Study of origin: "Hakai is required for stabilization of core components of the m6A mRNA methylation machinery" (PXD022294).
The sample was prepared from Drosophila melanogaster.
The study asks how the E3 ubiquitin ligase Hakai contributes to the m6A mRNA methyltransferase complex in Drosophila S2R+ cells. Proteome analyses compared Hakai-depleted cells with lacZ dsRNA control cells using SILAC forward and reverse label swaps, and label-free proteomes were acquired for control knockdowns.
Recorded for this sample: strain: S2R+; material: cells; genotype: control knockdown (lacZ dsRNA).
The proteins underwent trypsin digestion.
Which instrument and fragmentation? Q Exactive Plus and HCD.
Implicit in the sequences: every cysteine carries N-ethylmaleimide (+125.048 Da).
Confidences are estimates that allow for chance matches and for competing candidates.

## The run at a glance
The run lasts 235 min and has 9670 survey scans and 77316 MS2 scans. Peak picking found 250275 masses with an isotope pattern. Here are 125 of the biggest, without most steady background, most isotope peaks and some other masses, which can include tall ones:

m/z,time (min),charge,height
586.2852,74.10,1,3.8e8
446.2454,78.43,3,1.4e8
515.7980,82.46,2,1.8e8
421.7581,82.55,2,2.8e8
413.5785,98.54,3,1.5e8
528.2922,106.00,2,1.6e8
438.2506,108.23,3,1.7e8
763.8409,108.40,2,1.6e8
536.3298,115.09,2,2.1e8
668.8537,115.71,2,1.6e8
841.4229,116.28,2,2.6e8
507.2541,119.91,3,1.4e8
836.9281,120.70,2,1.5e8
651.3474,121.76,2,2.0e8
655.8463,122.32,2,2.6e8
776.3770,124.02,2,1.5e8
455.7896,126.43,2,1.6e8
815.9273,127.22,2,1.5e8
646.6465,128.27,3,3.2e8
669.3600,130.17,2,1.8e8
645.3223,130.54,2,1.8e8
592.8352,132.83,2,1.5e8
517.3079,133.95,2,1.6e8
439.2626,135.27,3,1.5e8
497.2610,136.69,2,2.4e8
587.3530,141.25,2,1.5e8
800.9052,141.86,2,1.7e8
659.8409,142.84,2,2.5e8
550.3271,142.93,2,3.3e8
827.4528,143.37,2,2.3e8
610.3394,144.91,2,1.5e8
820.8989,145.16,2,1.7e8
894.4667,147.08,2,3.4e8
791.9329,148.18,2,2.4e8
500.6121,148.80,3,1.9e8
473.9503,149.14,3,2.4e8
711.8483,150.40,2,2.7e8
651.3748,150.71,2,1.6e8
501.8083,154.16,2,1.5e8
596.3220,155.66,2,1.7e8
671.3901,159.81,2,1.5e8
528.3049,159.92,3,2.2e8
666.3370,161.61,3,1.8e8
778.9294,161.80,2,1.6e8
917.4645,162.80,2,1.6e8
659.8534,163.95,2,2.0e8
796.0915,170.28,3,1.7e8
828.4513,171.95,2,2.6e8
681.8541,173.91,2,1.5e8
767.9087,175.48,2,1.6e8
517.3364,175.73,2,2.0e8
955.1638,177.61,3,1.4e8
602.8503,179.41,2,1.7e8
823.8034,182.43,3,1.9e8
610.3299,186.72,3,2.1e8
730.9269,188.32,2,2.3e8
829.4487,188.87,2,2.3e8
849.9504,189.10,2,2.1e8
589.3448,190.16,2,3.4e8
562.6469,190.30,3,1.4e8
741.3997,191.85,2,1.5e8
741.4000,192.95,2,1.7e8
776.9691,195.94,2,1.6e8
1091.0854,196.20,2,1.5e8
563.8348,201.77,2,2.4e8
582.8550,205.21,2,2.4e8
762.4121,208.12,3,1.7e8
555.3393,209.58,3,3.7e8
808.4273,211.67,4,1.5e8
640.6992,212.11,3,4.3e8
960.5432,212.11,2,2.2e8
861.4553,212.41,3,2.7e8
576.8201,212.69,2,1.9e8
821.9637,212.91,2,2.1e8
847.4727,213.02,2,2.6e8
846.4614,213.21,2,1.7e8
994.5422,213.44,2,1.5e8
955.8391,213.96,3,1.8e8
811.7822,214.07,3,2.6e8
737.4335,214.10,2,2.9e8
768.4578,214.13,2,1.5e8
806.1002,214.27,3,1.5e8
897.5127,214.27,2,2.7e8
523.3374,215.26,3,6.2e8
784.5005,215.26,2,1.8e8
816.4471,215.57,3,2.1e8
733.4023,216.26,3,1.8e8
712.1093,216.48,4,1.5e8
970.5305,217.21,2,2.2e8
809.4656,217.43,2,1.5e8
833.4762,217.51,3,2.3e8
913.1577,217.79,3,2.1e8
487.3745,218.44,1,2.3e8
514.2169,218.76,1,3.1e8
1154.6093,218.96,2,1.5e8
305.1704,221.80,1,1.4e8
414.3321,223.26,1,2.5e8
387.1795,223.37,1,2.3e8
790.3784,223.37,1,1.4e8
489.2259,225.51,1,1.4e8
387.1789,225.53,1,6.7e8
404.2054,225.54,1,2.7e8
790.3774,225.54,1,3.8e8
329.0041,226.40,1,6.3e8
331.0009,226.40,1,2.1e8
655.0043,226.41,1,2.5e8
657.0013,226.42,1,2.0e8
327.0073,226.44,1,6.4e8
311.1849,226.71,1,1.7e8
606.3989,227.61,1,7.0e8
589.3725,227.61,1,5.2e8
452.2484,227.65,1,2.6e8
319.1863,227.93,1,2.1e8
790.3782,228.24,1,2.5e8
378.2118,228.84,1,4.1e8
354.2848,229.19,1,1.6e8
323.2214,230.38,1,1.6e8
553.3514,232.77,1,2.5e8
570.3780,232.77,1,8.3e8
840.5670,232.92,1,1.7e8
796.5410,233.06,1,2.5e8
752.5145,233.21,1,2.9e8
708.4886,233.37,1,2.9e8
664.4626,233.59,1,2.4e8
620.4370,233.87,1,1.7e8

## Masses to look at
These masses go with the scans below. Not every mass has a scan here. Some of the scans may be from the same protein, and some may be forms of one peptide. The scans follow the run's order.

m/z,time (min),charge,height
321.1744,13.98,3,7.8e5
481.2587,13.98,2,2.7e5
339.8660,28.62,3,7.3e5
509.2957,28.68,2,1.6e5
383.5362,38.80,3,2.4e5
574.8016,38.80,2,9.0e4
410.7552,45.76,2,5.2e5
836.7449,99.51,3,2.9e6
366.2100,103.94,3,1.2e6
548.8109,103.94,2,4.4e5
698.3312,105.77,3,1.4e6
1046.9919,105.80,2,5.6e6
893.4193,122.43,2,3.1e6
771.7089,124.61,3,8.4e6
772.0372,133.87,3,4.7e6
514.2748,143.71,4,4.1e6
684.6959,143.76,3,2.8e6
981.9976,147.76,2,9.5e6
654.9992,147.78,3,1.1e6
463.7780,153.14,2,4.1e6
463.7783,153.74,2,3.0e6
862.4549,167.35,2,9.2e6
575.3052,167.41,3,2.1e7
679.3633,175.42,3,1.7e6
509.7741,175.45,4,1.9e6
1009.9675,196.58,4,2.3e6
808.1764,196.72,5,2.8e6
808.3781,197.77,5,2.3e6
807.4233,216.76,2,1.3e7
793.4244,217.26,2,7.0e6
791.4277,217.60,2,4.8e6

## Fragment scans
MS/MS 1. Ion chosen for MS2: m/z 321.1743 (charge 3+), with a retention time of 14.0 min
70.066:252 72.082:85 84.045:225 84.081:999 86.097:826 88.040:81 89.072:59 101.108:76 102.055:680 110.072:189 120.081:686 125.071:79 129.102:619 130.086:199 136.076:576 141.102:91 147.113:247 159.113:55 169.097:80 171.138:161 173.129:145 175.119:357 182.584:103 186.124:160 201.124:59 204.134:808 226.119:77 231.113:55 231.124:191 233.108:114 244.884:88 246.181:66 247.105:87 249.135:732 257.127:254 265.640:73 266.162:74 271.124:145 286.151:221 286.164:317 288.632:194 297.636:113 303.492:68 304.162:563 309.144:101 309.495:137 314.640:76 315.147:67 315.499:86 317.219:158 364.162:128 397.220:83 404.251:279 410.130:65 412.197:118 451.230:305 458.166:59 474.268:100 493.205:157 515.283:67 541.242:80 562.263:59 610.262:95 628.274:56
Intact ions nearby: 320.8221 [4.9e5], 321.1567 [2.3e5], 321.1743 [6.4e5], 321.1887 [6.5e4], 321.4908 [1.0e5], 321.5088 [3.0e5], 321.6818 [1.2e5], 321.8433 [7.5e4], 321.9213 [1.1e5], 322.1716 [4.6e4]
First choice: KHYESLGK
Confidence: 99%
Protein: Aspartyl-tRNA synthetase, mitochondrial, isoform D (AspRS-m, M9PDL2)
Assigned peaks:
ion	m/z
y1	147.113
y2	204.134
y3	317.219
y3^2	159.113
y4	404.251
b2	266.162
y1-H2O	129.102
y1-NH3	130.086
y2-H2O	186.124
y5-H2O	515.283
b2-NH3	249.135
b2-NH3^2	125.071
b3-NH3	412.197
b4-NH3	541.242
b4-NH3^2	271.124
b5-NH3	628.274
b5-NH3^2	314.640
a1	101.108
precursor-NH3^3	315.499
immonium E-H2O	84.045
immonium K-NH3	84.081
immonium L/I	86.097
immonium E	102.055
immonium H	110.072
immonium Y	136.076

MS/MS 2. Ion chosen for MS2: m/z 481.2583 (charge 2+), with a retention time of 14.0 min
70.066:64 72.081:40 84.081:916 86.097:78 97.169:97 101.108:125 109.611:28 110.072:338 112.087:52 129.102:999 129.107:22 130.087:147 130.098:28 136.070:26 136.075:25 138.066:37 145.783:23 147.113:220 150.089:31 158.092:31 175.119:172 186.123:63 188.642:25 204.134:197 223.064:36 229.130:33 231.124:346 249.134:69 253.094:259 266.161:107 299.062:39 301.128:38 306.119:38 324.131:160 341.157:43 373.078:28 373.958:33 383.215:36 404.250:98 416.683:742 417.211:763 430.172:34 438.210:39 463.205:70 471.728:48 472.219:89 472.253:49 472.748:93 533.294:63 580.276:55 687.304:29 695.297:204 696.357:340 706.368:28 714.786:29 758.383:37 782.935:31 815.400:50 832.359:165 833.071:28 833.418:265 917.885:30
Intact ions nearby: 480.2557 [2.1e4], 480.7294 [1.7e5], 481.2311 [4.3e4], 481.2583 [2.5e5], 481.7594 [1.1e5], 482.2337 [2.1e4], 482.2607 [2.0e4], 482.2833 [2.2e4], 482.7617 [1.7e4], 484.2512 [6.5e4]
The same neutral mass as scan 1, at another charge and at about the same time. Recurring here: scan 1's b2, y1, y2 and y4.
First choice: KHYESLGK
Confidence: 99%
Protein: Aspartyl-tRNA synthetase, mitochondrial, isoform D (AspRS-m, M9PDL2)
Assigned peaks:
ion	m/z
y1	147.113
y2	204.134
y4	404.250
y5	533.294
y6	696.357
y7	833.418
y7^2	417.211
b2	266.161
b6	758.383
b7	815.400
y1-H2O	129.102
y1-NH3	130.087
y2-H2O	186.123
b2-NH3	249.134
a1	101.108
precursor-H2O^2	472.253
precursor-NH3^2	472.748
int. HYE	430.172
immonium K-NH3	84.081
immonium L/I	86.097
immonium H	110.072
immonium Y	136.075

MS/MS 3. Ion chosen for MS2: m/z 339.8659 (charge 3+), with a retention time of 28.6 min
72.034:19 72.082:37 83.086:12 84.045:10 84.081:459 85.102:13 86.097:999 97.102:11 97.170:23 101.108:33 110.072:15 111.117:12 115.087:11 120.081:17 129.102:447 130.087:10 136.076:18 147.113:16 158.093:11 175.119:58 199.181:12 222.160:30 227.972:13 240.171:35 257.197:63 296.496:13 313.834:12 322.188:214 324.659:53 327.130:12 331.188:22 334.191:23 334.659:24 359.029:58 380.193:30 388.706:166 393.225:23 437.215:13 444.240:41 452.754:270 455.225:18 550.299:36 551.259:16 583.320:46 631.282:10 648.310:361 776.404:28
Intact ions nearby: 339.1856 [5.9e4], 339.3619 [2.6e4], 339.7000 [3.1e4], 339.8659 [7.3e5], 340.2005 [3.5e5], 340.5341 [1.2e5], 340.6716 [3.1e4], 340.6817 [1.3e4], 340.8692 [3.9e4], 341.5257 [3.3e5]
First choice: IKKPNDFR
Confidence: 99%
Protein: Aspartyl-tRNA synthetase, mitochondrial, isoform D (AspRS-m, M9PDL2)
Assigned peaks:
ion	m/z
y1	175.119
y2	322.188
y3	437.215
y4	551.259
y5	648.310
y5^2	324.659
y6	776.404
y6^2	388.706
y7^2	452.754
y1-NH3	158.093
y5-NH3	631.282
y6-NH3^2	380.193
y7-NH3^2	444.240
precursor-NH3^3	334.191
int. KK	257.197
int. PND	327.130
int. KPND	455.225
immonium K-NH3	84.081
immonium L/I	86.097
immonium K	101.108
immonium F	120.081

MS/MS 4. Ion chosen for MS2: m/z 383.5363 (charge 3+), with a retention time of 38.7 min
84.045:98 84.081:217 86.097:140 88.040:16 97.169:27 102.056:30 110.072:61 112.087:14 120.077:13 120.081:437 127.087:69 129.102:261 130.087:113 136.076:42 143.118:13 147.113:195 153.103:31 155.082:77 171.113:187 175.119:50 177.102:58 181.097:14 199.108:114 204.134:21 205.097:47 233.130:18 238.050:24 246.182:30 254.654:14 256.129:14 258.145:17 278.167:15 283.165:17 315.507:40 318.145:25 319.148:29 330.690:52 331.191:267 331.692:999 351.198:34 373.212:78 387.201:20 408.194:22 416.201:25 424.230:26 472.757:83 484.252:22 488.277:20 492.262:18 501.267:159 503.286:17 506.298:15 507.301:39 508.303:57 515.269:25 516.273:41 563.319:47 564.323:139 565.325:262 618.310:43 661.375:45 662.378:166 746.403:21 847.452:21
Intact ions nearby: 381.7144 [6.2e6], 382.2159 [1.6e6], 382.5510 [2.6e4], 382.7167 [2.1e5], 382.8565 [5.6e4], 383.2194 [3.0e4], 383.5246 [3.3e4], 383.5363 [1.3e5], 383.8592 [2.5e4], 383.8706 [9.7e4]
First choice: FGPTKDVQEK
Confidence: 99%
Protein: Aspartyl-tRNA synthetase, mitochondrial, isoform D (AspRS-m, M9PDL2)
Assigned peaks:
ion	m/z
y1	147.113
y4	503.286
y5	618.310
y6	746.403
y7	847.452
y7^2	424.230
y8^2	472.757
y8^3	315.507
y9^2	501.267
b2	205.097
y1-H2O	129.102
y1-NH3	130.087
y2-H2O	258.145
y9-H2O^2	492.262
a2	177.102
int. GPT	256.129
immonium E-H2O	84.045
immonium K-NH3	84.081
immonium D	88.040
immonium E	102.056
immonium F	120.081

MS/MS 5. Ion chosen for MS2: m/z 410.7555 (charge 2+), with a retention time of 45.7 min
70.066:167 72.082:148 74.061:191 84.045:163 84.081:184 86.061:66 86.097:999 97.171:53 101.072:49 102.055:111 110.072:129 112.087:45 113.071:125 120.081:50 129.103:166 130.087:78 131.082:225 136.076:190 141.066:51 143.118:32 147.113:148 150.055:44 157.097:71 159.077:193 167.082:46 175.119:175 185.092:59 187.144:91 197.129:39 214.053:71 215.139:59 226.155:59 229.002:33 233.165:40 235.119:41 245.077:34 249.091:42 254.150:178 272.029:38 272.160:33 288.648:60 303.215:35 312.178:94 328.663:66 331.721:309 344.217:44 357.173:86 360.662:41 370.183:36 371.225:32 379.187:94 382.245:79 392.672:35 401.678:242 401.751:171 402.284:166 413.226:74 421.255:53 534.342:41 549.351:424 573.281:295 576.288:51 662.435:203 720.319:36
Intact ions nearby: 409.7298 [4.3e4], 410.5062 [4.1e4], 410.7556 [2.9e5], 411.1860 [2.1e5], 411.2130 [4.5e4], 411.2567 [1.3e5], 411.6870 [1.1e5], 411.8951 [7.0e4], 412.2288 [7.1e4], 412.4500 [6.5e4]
First choice: GTLFVRK
Confidence: 95%
Protein: Aspartyl-tRNA synthetase, mitochondrial, isoform D (AspRS-m, M9PDL2)
Assigned peaks:
ion	m/z
y1	147.113
y2	303.215
y3	402.284
y4	549.351
y5	662.435
y5^2	331.721
y6^2	382.245
b2	159.077
b3	272.160
y1-H2O	129.103
y1-NH3	130.087
b2-H2O	141.066
b3-H2O	254.150
a2	131.082
precursor-H2O^2	401.751
int. TL-CO	187.144
int. TL-H2O	197.129
int. TL	215.139
immonium V	72.082
immonium T	74.061
immonium K-NH3	84.081
immonium L/I	86.097
immonium R-NH3	112.087
immonium F	120.081

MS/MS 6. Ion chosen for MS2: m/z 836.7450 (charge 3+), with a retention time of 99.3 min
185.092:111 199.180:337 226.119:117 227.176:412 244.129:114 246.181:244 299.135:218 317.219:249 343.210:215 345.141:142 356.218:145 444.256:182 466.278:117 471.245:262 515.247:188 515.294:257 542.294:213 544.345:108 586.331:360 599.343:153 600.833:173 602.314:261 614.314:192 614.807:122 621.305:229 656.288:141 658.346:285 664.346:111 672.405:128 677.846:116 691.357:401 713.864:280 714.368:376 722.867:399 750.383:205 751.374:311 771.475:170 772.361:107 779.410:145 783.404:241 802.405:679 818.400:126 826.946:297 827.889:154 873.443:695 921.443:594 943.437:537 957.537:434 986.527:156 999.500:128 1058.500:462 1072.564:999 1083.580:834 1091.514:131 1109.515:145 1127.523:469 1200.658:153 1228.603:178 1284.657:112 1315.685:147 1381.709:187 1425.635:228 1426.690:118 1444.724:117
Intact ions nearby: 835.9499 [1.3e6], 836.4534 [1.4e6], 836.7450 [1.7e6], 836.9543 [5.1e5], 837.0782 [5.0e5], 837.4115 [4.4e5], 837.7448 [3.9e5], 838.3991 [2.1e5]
First choice: STVKADPDEPSPSNPLASEAATPAR
Confidence: 99%
Protein: Aspartyl-tRNA synthetase, mitochondrial, isoform D (AspRS-m, M9PDL2)
Assigned peaks:
ion	m/z
y3	343.210
y4	444.256
y5	515.294
y6	586.331
y8	802.405
y9	873.443
y10	986.527
y11	1083.580
y11^2	542.294
y13	1284.657
y14	1381.709
y14^2	691.357
y16^2	783.404
b6	602.314
b9	943.437
b11	1127.523
b16^2	818.400
b11-H2O	1109.515
int. AAT-H2O	226.119
int. AAT	244.129
int. PSN	299.135

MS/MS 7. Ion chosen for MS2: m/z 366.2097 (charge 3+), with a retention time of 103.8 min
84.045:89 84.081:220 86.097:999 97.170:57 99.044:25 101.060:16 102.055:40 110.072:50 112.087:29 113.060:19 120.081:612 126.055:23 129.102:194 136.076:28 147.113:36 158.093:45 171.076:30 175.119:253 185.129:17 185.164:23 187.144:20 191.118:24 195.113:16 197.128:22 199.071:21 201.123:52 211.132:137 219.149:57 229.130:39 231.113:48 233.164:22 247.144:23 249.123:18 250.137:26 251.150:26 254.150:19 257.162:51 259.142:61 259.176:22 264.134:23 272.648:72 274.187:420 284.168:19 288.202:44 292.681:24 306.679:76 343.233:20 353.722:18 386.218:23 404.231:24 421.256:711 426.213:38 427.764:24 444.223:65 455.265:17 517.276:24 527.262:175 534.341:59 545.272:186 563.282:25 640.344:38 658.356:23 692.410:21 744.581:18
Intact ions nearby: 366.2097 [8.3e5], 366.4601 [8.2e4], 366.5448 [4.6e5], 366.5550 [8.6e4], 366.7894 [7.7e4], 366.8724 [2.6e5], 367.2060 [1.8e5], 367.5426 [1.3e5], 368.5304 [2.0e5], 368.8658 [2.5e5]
First choice: EFKGTLFVR
Confidence: 99%
Protein: Aspartyl-tRNA synthetase, mitochondrial, isoform D (AspRS-m, M9PDL2)
Assigned peaks:
ion	m/z
y1	175.119
y2	274.187
y3	421.256
y3^2	211.132
y4	534.341
y6	692.410
b5	563.282
y1-NH3	158.093
y2-NH3	257.162
y3-NH3	404.231
b4-H2O	444.223
b5-H2O	545.272
b6-H2O	658.356
a1	102.055
a2	249.123
int. FV-CO	219.149
int. FV	247.144
immonium E-H2O	84.045
immonium K-NH3	84.081
immonium L/I	86.097
immonium R-NH3	112.087
immonium F	120.081

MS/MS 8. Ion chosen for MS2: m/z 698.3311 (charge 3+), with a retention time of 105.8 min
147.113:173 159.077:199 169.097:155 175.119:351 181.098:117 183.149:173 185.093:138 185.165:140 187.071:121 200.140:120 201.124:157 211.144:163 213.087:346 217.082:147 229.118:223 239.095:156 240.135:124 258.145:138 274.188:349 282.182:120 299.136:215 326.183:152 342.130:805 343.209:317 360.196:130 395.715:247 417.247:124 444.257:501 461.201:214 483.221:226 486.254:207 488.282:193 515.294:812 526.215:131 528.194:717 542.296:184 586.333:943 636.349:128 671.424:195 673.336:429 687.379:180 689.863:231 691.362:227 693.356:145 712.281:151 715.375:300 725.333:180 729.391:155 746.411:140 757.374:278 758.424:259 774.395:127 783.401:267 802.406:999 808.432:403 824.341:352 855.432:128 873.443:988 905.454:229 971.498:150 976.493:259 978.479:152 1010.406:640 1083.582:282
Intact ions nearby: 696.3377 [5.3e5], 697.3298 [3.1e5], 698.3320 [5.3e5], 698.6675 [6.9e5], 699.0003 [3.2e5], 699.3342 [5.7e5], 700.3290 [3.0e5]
Compared with scan 6, this peptide measures about 415.24 Da lighter. Recurring here: scan 6's y5, y6, y8, y9, y11, y11^2, y14^2 and y16^2. Shifted by that mass: that scan's b6 to 187.071 (b2 here), b9 to 528.194 (b5 here), b11 to 712.281 (b7 here).
First choice: ADPDEPSPSNPLASEAATPAR
Confidence: 99%
Protein: Aspartyl-tRNA synthetase, mitochondrial, isoform D (AspRS-m, M9PDL2)
Assigned peaks:
ion	m/z
y1	175.119
y3	343.209
y4	444.257
y5	515.294
y6	586.333
y7	715.375
y8	802.406
y9	873.443
y11	1083.582
y11^2	542.296
y14^2	691.362
y16^2	783.401
b2	187.071
b5	528.194
b7	712.281
b10	1010.406
y3-NH3	326.183
y9-H2O	855.432
y16-H2O^2	774.395
a2	159.077
int. PA	169.097
int. PL-CO	183.149
int. PS	185.093
int. PL	211.144
int. DP	213.087
int. SE	217.082
int. PLA	282.182
int. PSN	299.136
int. PDE	342.130
int. PSPSN	483.221
int. PDEPS	526.215

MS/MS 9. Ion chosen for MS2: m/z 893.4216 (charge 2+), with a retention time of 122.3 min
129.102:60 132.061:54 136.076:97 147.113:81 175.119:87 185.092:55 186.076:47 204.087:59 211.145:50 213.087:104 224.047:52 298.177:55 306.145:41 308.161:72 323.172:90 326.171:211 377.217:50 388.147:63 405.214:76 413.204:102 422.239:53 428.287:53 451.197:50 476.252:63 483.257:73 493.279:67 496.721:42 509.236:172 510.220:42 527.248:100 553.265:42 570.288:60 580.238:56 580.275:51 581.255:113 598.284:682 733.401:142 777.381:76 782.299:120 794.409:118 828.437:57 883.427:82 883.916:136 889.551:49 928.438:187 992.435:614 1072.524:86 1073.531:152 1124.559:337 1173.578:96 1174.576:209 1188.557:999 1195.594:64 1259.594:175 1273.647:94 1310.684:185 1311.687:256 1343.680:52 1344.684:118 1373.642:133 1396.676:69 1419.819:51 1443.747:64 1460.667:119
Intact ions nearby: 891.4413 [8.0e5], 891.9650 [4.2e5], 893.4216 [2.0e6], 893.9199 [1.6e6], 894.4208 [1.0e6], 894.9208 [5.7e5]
First choice: DPLSNAPVPISDEEM[Oxidation]R
Confidence: 99%
Protein: Aspartyl-tRNA synthetase, mitochondrial, isoform D (AspRS-m, M9PDL2)
Assigned peaks:
ion	m/z
y1	175.119
y3	451.197
y4	580.238
y6	782.299
y8	992.435
y8^2	496.721
y10	1188.557
y11	1259.594
y12	1373.642
y13	1460.667
b2	213.087
b3	326.171
b4	413.204
b5	527.248
b6	598.284
b8	794.409
y8-CH4SO	928.438
y10-CH4SO	1124.559
y11-CH4SO	1195.594
y13-CH4SO	1396.676
b3-H2O	308.161
b5-H2O	509.236
b5-NH3	510.220
b6-H2O	580.275
b6-NH3	581.255
b8-NH3	777.381
a2	185.092
a3	298.177
a6	570.288
int. PL	211.145
int. PLSNA	483.257

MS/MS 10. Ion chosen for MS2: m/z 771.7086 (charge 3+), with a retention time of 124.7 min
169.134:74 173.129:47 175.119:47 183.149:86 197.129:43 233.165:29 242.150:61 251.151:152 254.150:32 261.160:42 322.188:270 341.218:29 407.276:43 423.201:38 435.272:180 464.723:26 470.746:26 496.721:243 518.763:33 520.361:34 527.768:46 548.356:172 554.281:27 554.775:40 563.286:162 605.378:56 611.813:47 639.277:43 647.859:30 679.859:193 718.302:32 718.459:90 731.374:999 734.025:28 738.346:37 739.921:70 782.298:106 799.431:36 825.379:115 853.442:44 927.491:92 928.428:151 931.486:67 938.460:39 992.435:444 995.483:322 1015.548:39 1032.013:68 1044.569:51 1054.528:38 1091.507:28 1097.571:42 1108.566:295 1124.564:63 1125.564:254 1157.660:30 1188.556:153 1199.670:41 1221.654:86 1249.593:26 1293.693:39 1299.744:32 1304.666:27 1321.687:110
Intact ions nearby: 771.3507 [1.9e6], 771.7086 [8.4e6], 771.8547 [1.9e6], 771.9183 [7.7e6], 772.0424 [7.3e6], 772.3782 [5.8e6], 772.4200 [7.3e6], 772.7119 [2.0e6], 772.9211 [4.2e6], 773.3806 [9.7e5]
Relative to scan 9, this peptide measures about 527.28 Da heavier. The peaks in common include scan 9's y1, y6, y8, y8^2 and y10. Moved by the same mass: that scan's b5 to 1054.528 (b10 here), b6 to 1125.564 (b11 here), b8 to 1321.687 (b13 here).
First choice: SLNGRDPLSNAPVPISDEEM[Oxidation]R
Confidence: 90%
Protein: Aspartyl-tRNA synthetase, mitochondrial, isoform D (AspRS-m, M9PDL2)
Assigned peaks:
ion	m/z
y1	175.119
y6	782.298
y8	992.435
y8^2	496.721
y9	1091.507
y10	1188.556
b9^2	470.746
b10	1054.528
b10^2	527.768
b11	1125.564
b11^2	563.286
b12^2	611.813
b13	1321.687
y6-CH4SO	718.302
y8-CH4SO^2	464.723
y10-CH4SO	1124.564
b10-H2O^2	518.763
b11-H2O^2	554.281
b11-NH3^2	554.775
b13-NH3	1304.666
a2	173.129
a11	1097.571
a13	1293.693
Likely co-fragmented peptide: IAHLLGLSVTDM[Oxidation]TR [z=2] - b3 322.188, y3 423.201, b4 435.272, b5 548.356, b6 605.378, y5 639.277, b7 718.459, y6 738.346, y7 825.379, y8 938.460, y9 995.483, y10 1108.566, y11 1221.654

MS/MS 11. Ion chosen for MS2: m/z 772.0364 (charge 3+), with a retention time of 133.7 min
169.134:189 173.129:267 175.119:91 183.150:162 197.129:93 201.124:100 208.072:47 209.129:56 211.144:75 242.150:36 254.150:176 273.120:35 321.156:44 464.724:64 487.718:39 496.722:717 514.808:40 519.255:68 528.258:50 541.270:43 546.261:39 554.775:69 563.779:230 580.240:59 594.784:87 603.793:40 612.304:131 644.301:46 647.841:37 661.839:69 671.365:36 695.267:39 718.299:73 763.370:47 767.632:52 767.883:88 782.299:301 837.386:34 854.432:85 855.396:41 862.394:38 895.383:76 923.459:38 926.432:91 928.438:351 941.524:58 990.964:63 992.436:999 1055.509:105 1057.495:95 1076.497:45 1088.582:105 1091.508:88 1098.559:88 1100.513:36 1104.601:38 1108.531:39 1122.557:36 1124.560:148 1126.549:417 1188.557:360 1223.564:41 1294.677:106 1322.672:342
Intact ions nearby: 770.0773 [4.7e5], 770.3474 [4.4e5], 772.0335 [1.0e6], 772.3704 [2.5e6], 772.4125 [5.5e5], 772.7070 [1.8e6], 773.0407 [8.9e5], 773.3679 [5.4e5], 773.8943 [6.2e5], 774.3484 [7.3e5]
Compared with scan 10, this peptide measures about 0.98 Da heavier. The peaks in common include scan 10's y1, y6, y8, y8^2, y9 and y10. Shifted by that mass, divided by the ion's charge: scan 10's b10 to 1055.509, b10^2 to 528.258, b11 to 1126.549, b11^2 to 563.779, b12^2 to 612.304.
First choice: SLN[Deamidated]GRDPLSNAPVPISDEEM[Oxidation]R
Confidence: 90%
Protein: Aspartyl-tRNA synthetase, mitochondrial, isoform D (AspRS-m, M9PDL2)
Assigned peaks:
ion	m/z
y1	175.119
y4	580.240
y5	695.267
y6	782.299
y7	895.383
y8	992.436
y8^2	496.722
y9	1091.508
y9^2	546.261
y10	1188.557
y10^2	594.784
y19^2	1057.495
b2	201.124
b6	644.301
b8	854.432
b10	1055.509
b10^2	528.258
b11	1126.549
b11^2	563.779
b12^2	612.304
b13	1322.672
b13^2	661.839
y6-CH4SO	718.299
y8-CH4SO	928.438
y8-CH4SO^2	464.724
y8-H2O^2	487.718
y10-CH4SO	1124.560
b9-H2O	923.459
b10-H2O^2	519.255
b11-H2O	1108.531
b11-H2O^2	554.775
b12-NH3^2	603.793
a2	173.129
a11	1098.559
a13	1294.677
int. PV-CO	169.134
int. PL-CO	183.150
int. PV	197.129
int. PL	211.144
int. SNA	273.120

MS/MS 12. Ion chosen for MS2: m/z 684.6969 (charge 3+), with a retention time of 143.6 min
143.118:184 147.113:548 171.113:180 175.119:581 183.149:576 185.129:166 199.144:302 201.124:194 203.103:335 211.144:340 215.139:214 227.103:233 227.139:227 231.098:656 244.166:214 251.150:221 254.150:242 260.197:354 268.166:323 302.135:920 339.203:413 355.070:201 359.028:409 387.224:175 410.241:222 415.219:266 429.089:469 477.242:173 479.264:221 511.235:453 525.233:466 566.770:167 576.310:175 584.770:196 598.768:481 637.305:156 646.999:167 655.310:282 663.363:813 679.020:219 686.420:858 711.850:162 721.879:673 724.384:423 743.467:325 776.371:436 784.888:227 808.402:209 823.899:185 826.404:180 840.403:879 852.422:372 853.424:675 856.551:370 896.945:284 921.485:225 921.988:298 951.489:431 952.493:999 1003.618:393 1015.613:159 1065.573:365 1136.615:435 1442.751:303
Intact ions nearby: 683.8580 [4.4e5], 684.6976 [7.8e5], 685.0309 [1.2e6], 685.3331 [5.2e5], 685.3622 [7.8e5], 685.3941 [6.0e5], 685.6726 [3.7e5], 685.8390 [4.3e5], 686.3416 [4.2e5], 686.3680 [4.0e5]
First choice: IHDRDM[Oxidation]QHFILEQILK
Confidence: 99%
Protein: Aspartyl-tRNA synthetase, mitochondrial, isoform D (AspRS-m, M9PDL2)
Assigned peaks:
ion	m/z
y1	147.113
y2	260.197
y6	743.467
y7	856.551
y8	1003.618
y15^3	646.999
b2	251.150
b5	637.305
b8^2	525.233
b9^2	598.768
b10^2	655.310
b11^2	711.850
b12^2	776.371
b13^2	840.403
b14^2	896.945
precursor-CH4SO^3	663.363
precursor-NH3^3	679.020

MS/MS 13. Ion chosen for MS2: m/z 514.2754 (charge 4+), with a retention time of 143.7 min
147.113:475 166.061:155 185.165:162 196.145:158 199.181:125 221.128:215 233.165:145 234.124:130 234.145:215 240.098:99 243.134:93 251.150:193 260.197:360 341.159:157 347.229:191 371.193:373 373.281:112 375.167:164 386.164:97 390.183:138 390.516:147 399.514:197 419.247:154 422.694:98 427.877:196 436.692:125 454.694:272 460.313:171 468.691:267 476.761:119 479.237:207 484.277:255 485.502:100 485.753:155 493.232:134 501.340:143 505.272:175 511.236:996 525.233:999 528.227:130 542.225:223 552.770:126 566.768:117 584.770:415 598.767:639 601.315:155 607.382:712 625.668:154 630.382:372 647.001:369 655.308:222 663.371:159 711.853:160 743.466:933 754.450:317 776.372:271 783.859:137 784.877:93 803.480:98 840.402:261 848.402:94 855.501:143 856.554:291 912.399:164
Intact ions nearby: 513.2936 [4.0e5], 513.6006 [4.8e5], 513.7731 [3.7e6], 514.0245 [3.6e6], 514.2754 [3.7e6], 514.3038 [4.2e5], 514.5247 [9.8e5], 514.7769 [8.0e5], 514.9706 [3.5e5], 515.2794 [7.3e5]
First choice: IHDRDM[Oxidation]QHFILEQILK via the M+2 peak
Confidence: 99%
Protein: Aspartyl-tRNA synthetase, mitochondrial, isoform D (AspRS-m, M9PDL2)
Assigned peaks:
ion	m/z
y1	147.113
y2	260.197
y3	373.281
y4	501.340
y5	630.382
y6	743.466
y7	856.554
y14^3	601.315
y15^3	647.001
y15^4	485.502
b2	251.150
b7	912.399
b8^2	525.233
b9^2	598.767
b9^3	399.514
b10^2	655.308
b11^2	711.853
b12^2	776.372
b13^2	840.402
b7-CH4SO	848.402
int. LE	243.134
int. LEQ	371.193
int. ILEQ	484.277
y15^4 13C	485.753

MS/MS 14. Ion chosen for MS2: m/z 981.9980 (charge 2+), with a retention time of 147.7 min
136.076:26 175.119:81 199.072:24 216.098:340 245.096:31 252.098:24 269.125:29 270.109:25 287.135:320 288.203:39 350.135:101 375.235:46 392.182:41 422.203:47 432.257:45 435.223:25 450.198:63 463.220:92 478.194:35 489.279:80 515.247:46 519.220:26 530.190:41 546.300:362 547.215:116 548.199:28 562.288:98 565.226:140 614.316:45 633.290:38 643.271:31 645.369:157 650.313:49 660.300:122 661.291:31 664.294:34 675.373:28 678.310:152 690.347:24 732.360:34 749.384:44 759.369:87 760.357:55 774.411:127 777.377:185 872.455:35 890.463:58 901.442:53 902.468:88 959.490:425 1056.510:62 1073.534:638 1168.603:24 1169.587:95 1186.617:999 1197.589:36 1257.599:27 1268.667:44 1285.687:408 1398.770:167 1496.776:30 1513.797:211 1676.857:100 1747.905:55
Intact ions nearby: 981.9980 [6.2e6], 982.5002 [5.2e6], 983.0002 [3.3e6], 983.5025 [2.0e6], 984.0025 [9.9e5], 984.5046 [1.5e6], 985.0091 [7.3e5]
First choice: SQAYDLVLNGQEVGGGSIR
Confidence: 99%
Protein: Aspartyl-tRNA synthetase, mitochondrial, isoform D (AspRS-m, M9PDL2)
Assigned peaks:
ion	m/z
y1	175.119
y2	288.203
y3	375.235
y4	432.257
y5	489.279
y6	546.300
y7	645.369
y8	774.411
y9	902.468
y10	959.490
y11	1073.534
y12	1186.617
y13	1285.687
y14	1398.770
y15	1513.797
y16	1676.857
y17	1747.905
b2	216.098
b3	287.135
b4	450.198
b5	565.226
b6	678.310
b7	777.377
b8	890.463
y11-NH3	1056.510
y12-H2O	1168.603
y12-NH3	1169.587
y13-NH3	1268.667
y15-NH3	1496.776
b2-NH3	199.072
b3-H2O	269.125
b3-NH3	270.109
b5-H2O	547.215
b5-NH3	548.199
b6-H2O	660.300
b7-H2O	759.369
b7-NH3	760.357
b8-H2O	872.455
a4	422.203
a6	650.313
a7	749.384
int. AYD	350.135
int. YDL	392.182
int. AYDL	463.220
int. QAYD	478.194
immonium Y	136.076

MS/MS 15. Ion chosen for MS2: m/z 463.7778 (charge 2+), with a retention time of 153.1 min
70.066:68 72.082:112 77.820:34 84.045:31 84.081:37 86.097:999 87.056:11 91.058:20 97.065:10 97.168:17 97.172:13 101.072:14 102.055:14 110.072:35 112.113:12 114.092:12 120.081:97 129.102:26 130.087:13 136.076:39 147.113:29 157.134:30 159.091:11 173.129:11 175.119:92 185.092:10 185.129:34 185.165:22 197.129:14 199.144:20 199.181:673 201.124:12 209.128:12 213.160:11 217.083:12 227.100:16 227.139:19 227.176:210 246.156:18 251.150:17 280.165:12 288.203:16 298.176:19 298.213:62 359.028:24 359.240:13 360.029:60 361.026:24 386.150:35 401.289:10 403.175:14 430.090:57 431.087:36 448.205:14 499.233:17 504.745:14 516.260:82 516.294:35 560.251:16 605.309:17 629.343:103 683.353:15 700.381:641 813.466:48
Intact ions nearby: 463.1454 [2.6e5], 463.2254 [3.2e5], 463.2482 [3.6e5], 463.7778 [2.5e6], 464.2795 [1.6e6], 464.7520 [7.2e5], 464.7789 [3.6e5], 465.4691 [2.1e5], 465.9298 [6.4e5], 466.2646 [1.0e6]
First choice: LIAILCR
Confidence: 98%
Protein: Aspartyl-tRNA synthetase, mitochondrial, isoform D (AspRS-m, M9PDL2)
Assigned peaks:
ion	m/z
y1	175.119
y2	403.175
y3	516.260
y4	629.343
y5	700.381
y6	813.466
b2	227.176
b3	298.213
y2-NH3	386.150
y3-NH3	499.233
y5-NH3	683.353
a2	199.181
int. IA-CO	157.134
int. IA	185.129
immonium L/I	86.097

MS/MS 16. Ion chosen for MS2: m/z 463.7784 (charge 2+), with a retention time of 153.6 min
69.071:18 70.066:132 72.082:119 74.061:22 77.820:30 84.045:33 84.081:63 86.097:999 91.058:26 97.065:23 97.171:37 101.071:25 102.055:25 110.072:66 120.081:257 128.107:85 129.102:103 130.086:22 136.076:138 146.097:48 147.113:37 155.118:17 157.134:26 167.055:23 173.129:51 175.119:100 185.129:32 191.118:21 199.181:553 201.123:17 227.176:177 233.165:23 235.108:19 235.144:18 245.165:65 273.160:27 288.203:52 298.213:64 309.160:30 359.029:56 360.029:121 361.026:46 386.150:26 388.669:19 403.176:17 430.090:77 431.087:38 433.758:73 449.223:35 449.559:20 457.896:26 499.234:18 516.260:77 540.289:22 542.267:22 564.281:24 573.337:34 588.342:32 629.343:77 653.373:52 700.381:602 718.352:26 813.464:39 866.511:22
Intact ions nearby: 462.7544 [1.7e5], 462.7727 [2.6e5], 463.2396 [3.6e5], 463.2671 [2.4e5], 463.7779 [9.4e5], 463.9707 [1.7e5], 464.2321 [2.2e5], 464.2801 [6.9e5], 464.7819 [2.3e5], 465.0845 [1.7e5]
The same precursor as scan 15 and at about the same time. Shared peaks include that scan's b2, b3, y1, y2, y3, y4, y5 and y6.
First choice: LIAILCR
Confidence: 98%
Protein: Aspartyl-tRNA synthetase, mitochondrial, isoform D (AspRS-m, M9PDL2)
Assigned peaks:
ion	m/z
y1	175.119
y2	403.176
y3	516.260
y4	629.343
y5	700.381
y6	813.464
b2	227.176
b3	298.213
y2-NH3	386.150
y3-NH3	499.234
a2	199.181
int. IA-CO	157.134
int. IA	185.129
immonium L/I	86.097

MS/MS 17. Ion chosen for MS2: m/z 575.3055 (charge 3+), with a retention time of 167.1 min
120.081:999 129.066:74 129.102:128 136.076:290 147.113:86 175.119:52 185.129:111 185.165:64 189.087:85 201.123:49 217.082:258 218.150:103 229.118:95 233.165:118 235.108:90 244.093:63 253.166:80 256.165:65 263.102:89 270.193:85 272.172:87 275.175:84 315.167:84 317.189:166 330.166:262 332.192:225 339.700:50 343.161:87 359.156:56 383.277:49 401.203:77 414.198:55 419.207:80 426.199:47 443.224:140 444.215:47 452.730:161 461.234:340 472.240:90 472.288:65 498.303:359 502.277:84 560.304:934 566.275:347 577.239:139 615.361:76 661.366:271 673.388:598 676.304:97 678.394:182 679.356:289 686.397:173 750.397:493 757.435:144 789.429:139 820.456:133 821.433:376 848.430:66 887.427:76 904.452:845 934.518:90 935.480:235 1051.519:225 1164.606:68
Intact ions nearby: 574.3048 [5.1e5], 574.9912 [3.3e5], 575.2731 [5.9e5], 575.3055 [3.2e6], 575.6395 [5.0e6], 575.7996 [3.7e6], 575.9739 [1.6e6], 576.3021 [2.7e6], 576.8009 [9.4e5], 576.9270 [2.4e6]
First choice: IRLDYQDFLVENAK
Confidence: 99%
Protein: Aspartyl-tRNA synthetase, mitochondrial, isoform D (AspRS-m, M9PDL2)
Assigned peaks:
ion	m/z
y1	147.113
y2	218.150
y3	332.192
y4	461.234
y5	560.304
y6	673.388
y7	820.456
y8	935.480
b2	270.193
b3	383.277
b4	498.303
b5	661.366
b6	789.429
b7	904.452
b7^2	452.730
b8	1051.519
b9	1164.606
y1-H2O	129.102
y2-NH3	201.123
y3-NH3	315.167
y4-H2O	443.224
b2-NH3	253.166
b7-NH3	887.427
int. LD	229.118
int. DF-CO	235.108
int. QD	244.093
int. DF	263.102
int. VEN	343.161
int. VENA	414.198
immonium F	120.081
immonium Y	136.076
Likely co-fragmented peptide: TDLAALFM[Oxidation]PR [z=2] - y1 175.119, b2 217.082, y2 272.172, b3 330.166, b4 401.203, y3 419.207, b5 472.240, y4 566.275, y5 679.356, y6 750.397, y7 821.433, y8 934.518

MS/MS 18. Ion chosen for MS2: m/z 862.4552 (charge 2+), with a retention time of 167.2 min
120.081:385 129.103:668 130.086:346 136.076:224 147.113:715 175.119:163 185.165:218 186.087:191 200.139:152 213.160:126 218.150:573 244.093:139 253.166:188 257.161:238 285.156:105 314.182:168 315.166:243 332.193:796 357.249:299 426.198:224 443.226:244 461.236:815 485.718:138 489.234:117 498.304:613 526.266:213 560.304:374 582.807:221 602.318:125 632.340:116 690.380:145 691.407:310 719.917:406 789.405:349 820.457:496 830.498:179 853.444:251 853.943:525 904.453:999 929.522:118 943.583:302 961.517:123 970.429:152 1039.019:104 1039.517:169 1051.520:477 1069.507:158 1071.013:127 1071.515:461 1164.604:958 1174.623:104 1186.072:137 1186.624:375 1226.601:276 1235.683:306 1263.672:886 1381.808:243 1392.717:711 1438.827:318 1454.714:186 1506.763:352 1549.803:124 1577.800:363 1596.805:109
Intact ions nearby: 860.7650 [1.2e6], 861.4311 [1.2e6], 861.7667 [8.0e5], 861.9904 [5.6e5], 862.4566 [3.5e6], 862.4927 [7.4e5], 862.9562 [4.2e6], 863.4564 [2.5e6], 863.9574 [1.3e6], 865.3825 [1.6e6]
The same neutral mass as scan 17, in a different charge state and at about the same time. Recurring here: that scan's b8, b9, y1, y2, y3, y4, y5 and y7.
First choice: IRLDYQDFLVENAK
Confidence: 99%
Protein: Aspartyl-tRNA synthetase, mitochondrial, isoform D (AspRS-m, M9PDL2)
Assigned peaks:
ion	m/z
y1	147.113
y2	218.150
y3	332.193
y4	461.236
y5	560.304
y7	820.457
y10	1226.601
y12	1454.714
b4	498.304
b7	904.453
b8	1051.520
b8^2	526.266
b9	1164.604
b9^2	582.807
b10	1263.672
b10^2	632.340
b11	1392.717
b12	1506.763
b13	1577.800
b13^2	789.405
y1-H2O	129.103
y1-NH3	130.086
y2-H2O	200.139
y3-H2O	314.182
y3-NH3	315.166
y4-H2O	443.226
b2-NH3	253.166
a10	1235.683
a13	1549.803
precursor-H2O^2	853.444
precursor-NH3^2	853.943
int. LV-CO	185.165
int. NA	186.087
int. LV	213.160
int. QD	244.093
immonium F	120.081
immonium Y	136.076

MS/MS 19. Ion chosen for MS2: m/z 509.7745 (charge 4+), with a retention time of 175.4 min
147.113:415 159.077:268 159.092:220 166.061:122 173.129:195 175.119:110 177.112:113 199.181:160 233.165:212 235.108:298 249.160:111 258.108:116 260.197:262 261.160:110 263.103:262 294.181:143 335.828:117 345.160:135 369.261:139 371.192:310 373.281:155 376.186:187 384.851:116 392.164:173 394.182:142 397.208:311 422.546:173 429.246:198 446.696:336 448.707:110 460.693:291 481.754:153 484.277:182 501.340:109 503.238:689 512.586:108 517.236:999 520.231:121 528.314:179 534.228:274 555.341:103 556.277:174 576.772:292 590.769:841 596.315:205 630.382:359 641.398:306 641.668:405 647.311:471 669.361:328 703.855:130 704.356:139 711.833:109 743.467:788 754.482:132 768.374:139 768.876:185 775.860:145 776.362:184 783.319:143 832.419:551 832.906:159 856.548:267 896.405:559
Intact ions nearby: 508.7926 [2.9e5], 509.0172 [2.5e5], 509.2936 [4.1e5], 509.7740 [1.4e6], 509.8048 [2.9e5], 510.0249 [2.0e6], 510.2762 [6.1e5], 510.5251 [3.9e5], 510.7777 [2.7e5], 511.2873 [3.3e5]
Against scan 12, the neutral mass is about 16.00 Da lighter. Shared peaks include that scan's y1, y2, y6 and y7. Shifted by that mass, divided by the ion's charge: scan 12's b8^2 to 517.236, b9^2 to 590.769, b10^2 to 647.311, b11^2 to 703.855, b12^2 to 768.374.
First choice: IHDRDMQHFILEQILK
Confidence: 99%
Protein: Aspartyl-tRNA synthetase, mitochondrial, isoform D (AspRS-m, M9PDL2)
Assigned peaks:
ion	m/z
y1	147.113
y2	260.197
y3	373.281
y4	501.340
y5	630.382
y6	743.467
y7	856.548
y15^3	641.668
b7	896.405
b7^2	448.707
b8^2	517.236
b8^3	345.160
b9^2	590.769
b9^3	394.182
b10^2	647.311
b11^2	703.855
b12^2	768.374
b12^3	512.586
int. FI-CO	233.165
int. EQ	258.108
int. FI	261.160
int. LEQ	371.192
int. ILEQ	484.277
b11^2 13C	704.356
b12^2 13C	768.876

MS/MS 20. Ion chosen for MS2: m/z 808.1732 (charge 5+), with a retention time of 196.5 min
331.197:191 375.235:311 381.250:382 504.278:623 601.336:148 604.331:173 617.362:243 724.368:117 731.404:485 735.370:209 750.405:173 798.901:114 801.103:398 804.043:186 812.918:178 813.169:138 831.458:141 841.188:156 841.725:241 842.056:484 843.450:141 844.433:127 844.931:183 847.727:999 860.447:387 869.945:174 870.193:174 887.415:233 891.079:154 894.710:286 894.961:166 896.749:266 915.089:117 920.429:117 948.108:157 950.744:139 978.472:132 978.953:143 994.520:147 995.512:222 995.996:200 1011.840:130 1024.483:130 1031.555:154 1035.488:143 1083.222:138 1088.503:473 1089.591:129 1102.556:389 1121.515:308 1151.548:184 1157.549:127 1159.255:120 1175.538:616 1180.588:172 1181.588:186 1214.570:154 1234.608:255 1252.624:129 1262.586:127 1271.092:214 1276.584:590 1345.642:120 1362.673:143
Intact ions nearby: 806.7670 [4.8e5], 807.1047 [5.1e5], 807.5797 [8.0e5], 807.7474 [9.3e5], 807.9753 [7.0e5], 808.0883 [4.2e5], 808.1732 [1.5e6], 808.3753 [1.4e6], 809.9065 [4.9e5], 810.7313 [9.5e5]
First choice: ETNQLESVHHPFTLPHSDDLEN[Deamidated]FATSCENLESIR via the M+1 peak
Confidence: 30%
Alternatives: ETNQLESVHHPFTLPHSDDLENFATSCENLESIR via the M+2 peak (25%); ETN[Deamidated]QLESVHHPFTLPHSDDLENFATSCENLESIR via the M+1 peak (25%)
Protein: Aspartyl-tRNA synthetase, mitochondrial, isoform D (AspRS-m, M9PDL2)
Assigned peaks (best match):
ion	m/z
y3	375.235
y4	504.278
y5	617.362
y6	731.404
y7	860.447
y8	1088.503
y10	1276.584
b10	1175.538
b18^2	1035.488

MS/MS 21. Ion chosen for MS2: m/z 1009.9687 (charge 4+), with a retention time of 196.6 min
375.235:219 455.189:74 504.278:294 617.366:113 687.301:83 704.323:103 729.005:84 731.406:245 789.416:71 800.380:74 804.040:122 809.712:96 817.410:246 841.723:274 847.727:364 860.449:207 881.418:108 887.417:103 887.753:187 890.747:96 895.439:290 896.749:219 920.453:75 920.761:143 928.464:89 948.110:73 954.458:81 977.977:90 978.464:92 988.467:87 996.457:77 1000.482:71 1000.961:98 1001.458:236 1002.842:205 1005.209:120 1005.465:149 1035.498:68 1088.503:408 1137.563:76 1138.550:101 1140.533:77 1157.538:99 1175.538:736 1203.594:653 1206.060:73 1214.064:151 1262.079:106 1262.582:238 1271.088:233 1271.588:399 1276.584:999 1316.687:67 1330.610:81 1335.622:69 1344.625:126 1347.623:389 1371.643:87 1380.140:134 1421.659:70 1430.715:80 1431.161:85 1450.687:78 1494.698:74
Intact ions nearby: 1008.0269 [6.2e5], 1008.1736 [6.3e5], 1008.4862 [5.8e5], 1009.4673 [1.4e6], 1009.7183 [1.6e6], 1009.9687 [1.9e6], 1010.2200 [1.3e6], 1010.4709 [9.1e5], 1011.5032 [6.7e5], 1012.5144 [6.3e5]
First choice: ETNQLESVHHPFTLPHSDDLENFATSCENLESIR via the M+2 peak
Confidence: 90%
Protein: Aspartyl-tRNA synthetase, mitochondrial, isoform D (AspRS-m, M9PDL2)
Assigned peaks:
ion	m/z
y3	375.235
y4	504.278
y5	617.366
y6	731.406
y7	860.449
y8	1088.503
y10	1276.584
y11	1347.623
y12	1494.698
b10	1175.538
b14^2	817.410
b17^2	977.977
b18^2	1035.498
b19^3	729.005
b21^2	1214.064
b21^3	809.712
b22^2	1271.088
b22^3	847.727
b23^2	1344.625
b23^3	896.749
b24^2	1380.140
y11-NH3	1330.610
b4-H2O	455.189
b10-H2O	1157.538
b20-H2O^2	1140.533
b22-H2O^2	1262.079
b22-NH3^2	1262.582
b23-H2O^2	1335.622
b25-H2O^2	1421.659
precursor-NH3^4	1005.209
precursor-NH3^4 13C	1005.465
b22^2 13C	1271.588

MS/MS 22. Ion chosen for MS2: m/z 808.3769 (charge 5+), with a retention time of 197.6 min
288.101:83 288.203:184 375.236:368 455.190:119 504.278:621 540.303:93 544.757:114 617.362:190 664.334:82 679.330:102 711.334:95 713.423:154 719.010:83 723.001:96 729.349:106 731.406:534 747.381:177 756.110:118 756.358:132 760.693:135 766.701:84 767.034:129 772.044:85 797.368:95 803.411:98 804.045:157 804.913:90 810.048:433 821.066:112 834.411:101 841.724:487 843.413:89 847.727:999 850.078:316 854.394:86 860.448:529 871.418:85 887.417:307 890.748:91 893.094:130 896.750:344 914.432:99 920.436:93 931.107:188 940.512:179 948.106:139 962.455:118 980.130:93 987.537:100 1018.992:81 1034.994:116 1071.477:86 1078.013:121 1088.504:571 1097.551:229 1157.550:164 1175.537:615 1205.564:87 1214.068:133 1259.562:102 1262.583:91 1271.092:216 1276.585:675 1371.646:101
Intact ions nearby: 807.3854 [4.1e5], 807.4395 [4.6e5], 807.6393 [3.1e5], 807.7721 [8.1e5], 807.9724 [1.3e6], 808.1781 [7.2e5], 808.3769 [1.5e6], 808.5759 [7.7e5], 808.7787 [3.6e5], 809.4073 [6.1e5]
First choice: ETNQLESVHHPFTLPHSDDLENFATSCENLESIR via the M+3 peak
Confidence: 90%
Protein: Aspartyl-tRNA synthetase, mitochondrial, isoform D (AspRS-m, M9PDL2)
Assigned peaks:
ion	m/z
y2	288.203
y3	375.236
y4	504.278
y5	617.362
y6	731.406
y7	860.448
y8	1088.504
y8^2	544.757
y10	1276.585
b10	1175.537
b20^3	766.701
b21^2	1214.068
b22^2	1271.092
b22^3	847.727
b23^3	896.750
b24^3	920.436
y7-NH3	843.413
y8-NH3	1071.477
y10-NH3	1259.562
b4-H2O	455.190
b22-NH3^2	1262.583
b20^3 13C	767.034

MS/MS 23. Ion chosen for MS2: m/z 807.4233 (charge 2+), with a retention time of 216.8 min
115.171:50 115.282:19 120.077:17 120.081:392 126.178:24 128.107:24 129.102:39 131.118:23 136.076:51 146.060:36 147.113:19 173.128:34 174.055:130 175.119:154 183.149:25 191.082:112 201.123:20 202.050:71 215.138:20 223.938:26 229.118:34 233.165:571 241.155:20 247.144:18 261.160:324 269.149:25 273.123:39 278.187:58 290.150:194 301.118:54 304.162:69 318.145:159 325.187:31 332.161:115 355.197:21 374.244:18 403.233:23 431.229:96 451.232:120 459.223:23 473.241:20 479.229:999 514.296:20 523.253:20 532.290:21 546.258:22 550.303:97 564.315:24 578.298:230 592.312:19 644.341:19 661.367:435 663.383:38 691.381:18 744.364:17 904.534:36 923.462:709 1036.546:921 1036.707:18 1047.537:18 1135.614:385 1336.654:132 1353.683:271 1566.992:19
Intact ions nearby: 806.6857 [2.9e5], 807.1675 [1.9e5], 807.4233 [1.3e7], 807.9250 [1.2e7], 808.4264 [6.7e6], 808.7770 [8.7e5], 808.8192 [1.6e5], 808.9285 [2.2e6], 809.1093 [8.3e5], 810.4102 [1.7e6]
First choice: FLW[Dioxidation]VIDFPLFER
Confidence: 90%
Protein: Aspartyl-tRNA synthetase, mitochondrial, isoform D (AspRS-m, M9PDL2)
Assigned peaks:
ion	m/z
y1	175.119
y2	304.162
y3	451.232
y4	564.315
y5	661.367
y7	923.462
y8	1036.546
y9	1135.614
y10	1353.683
b2	261.160
b3	479.229
b4	578.298
b5	691.381
y5-NH3	644.341
y10-NH3	1336.654
a2	233.165
a4	550.303
a5	663.383
int. ID-CO	201.123
int. ID	229.118
int. W[Dioxidation]V-CO	290.150
int. W[Dioxidation]V	318.145
int. LW[Dioxidation]	332.161
int. LW[Dioxidation]V	431.229
int. IDFP	473.241
int. W[Dioxidation]VID	546.258
immonium F	120.081

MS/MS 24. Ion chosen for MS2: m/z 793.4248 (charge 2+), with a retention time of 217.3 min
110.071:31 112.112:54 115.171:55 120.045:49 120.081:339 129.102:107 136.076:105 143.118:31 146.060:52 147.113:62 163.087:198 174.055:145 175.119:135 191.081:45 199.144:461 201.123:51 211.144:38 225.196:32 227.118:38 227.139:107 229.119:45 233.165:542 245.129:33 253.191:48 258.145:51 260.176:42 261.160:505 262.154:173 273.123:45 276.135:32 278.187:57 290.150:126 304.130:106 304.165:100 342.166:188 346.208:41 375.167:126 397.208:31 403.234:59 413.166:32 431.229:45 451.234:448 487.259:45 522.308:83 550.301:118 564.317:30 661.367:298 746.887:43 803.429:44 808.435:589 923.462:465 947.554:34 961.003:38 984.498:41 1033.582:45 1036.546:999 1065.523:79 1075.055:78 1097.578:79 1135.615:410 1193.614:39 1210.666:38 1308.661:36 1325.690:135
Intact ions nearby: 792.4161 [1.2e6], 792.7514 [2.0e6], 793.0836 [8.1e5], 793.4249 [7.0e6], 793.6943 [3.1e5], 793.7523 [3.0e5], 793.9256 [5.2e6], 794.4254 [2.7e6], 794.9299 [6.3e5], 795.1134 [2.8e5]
Compared with scan 23, the neutral mass is about 28.00 Da lighter. The peaks in common include that scan's b2, y1, y2, y4, y5, y7 and y8. Shifted by that mass: that scan's b3 to 451.234, b4 to 550.301, y10 to 1325.690.
First choice: FLW[Trp->Kynurenin]VIDFPLFER
Confidence: 90%
Protein: Aspartyl-tRNA synthetase, mitochondrial, isoform D (AspRS-m, M9PDL2)
Assigned peaks:
ion	m/z
y1	175.119
y2	304.165
y4	564.317
y5	661.367
y6	808.435
y7	923.462
y8	1036.546
y10	1325.690
b2	261.160
b3	451.234
b4	550.301
b9	1135.615
y10-NH3	1308.661
a2	233.165
a4	522.308
int. ID-CO	201.123
int. PL	211.144
int. ID	229.119
int. FP	245.129
int. W[Trp->Kynurenin]V-CO	262.154
int. W[Trp->Kynurenin]V	290.150
int. LW[Trp->Kynurenin]V	403.234
immonium F	120.081

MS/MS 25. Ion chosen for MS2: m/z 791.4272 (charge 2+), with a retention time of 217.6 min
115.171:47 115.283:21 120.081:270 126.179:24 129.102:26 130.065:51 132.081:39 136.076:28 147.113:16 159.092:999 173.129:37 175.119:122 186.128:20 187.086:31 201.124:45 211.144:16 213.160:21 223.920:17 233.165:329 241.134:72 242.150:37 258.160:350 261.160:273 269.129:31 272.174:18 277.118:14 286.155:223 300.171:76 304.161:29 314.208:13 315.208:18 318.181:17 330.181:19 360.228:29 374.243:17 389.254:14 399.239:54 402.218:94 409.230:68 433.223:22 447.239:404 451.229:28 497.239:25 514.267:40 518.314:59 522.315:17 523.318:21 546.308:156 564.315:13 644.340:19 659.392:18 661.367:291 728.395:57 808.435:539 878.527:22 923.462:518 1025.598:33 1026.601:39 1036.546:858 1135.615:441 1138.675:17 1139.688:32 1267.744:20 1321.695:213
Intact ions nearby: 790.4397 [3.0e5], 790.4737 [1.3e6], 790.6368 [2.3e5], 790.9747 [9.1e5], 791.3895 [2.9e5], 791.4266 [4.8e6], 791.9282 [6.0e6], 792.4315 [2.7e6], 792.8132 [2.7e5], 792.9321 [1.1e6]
Against scan 24, the neutral mass is about 4.00 Da lighter. Recurring here: that scan's b2, y1, y2, y4, y5, y6, y7 and y8. Moved by the same mass: scan 24's b3 to 447.239, b4 to 546.308, y10 to 1321.695.
First choice: FLWVIDFPLFER
Confidence: 99%
Protein: Aspartyl-tRNA synthetase, mitochondrial, isoform D (AspRS-m, M9PDL2)
Assigned peaks:
ion	m/z
y1	175.119
y2	304.161
y3	451.229
y4	564.315
y5	661.367
y6	808.435
y7	923.462
y8	1036.546
y9	1135.615
y10	1321.695
b2	261.160
b3	447.239
b4	546.308
b5	659.392
y3-H2O	433.223
y5-NH3	644.340
a2	233.165
a4	518.314
int. PL	211.144
int. VI	213.160
int. WV-CO	258.160
int. LW-CO	272.174
int. FE	277.118
int. WV	286.155
int. LW	300.171
int. LWV	399.239
int. WVID	514.267
immonium F	120.081
immonium W	159.092

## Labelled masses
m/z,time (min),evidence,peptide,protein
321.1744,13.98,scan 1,KHYESLGK,AspRS-m
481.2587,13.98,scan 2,KHYESLGK,AspRS-m
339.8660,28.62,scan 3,IKKPNDFR,AspRS-m
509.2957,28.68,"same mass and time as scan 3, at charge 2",IKKPNDFR,AspRS-m
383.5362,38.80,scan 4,FGPTKDVQEK,AspRS-m
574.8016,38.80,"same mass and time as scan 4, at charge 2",FGPTKDVQEK,AspRS-m
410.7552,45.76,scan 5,GTLFVRK,AspRS-m
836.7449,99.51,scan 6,STVKADPDEPSPSNPLASEAATPAR,AspRS-m
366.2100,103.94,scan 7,EFKGTLFVR,AspRS-m
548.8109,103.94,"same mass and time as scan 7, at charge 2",EFKGTLFVR,AspRS-m
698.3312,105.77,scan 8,ADPDEPSPSNPLASEAATPAR,AspRS-m
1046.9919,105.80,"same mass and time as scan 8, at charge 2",ADPDEPSPSNPLASEAATPAR,AspRS-m
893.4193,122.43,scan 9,DPLSNAPVPISDEEM[Oxidation]R,AspRS-m
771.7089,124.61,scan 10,SLNGRDPLSNAPVPISDEEM[Oxidation]R,AspRS-m
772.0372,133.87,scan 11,SLN[Deamidated]GRDPLSNAPVPISDEEM[Oxidation]R,AspRS-m
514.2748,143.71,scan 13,IHDRDM[Oxidation]QHFILEQILK via the M+2 peak,AspRS-m
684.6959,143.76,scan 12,IHDRDM[Oxidation]QHFILEQILK,AspRS-m
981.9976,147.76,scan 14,SQAYDLVLNGQEVGGGSIR,AspRS-m
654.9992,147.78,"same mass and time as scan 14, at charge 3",SQAYDLVLNGQEVGGGSIR,AspRS-m
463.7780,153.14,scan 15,LIAILCR,AspRS-m
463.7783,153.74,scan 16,LIAILCR,AspRS-m
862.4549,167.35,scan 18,IRLDYQDFLVENAK,AspRS-m
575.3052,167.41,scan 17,IRLDYQDFLVENAK,AspRS-m
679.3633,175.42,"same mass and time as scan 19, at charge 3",IHDRDMQHFILEQILK,AspRS-m
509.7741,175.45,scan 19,IHDRDMQHFILEQILK,AspRS-m
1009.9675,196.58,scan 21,ETNQLESVHHPFTLPHSDDLENFATSCENLESIR via the M+2 peak,AspRS-m
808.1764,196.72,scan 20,ETNQLESVHHPFTLPHSDDLEN[Deamidated]FATSCENLESIR via the M+1 peak (uncertain),AspRS-m
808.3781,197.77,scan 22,ETNQLESVHHPFTLPHSDDLENFATSCENLESIR via the M+3 peak,AspRS-m
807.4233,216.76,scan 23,FLW[Dioxidation]VIDFPLFER,AspRS-m
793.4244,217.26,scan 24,FLW[Trp->Kynurenin]VIDFPLFER,AspRS-m
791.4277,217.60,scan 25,FLWVIDFPLFER,AspRS-m

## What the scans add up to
- Scans 1, 2, 3, 4, 5, 6, 7, 8, 9, 10, 11, 12, 13, 14, 15, 16, 17, 18, 19, 20, 21, 22, 23, 24 and 25: 15 peptides of Aspartyl-tRNA synthetase, mitochondrial, isoform D (AspRS-m, M9PDL2). These scans cover residues 793-820, 862-895, 898-966, 996-1002, 1015-1035 and 1106-1130 of its 1139 residues.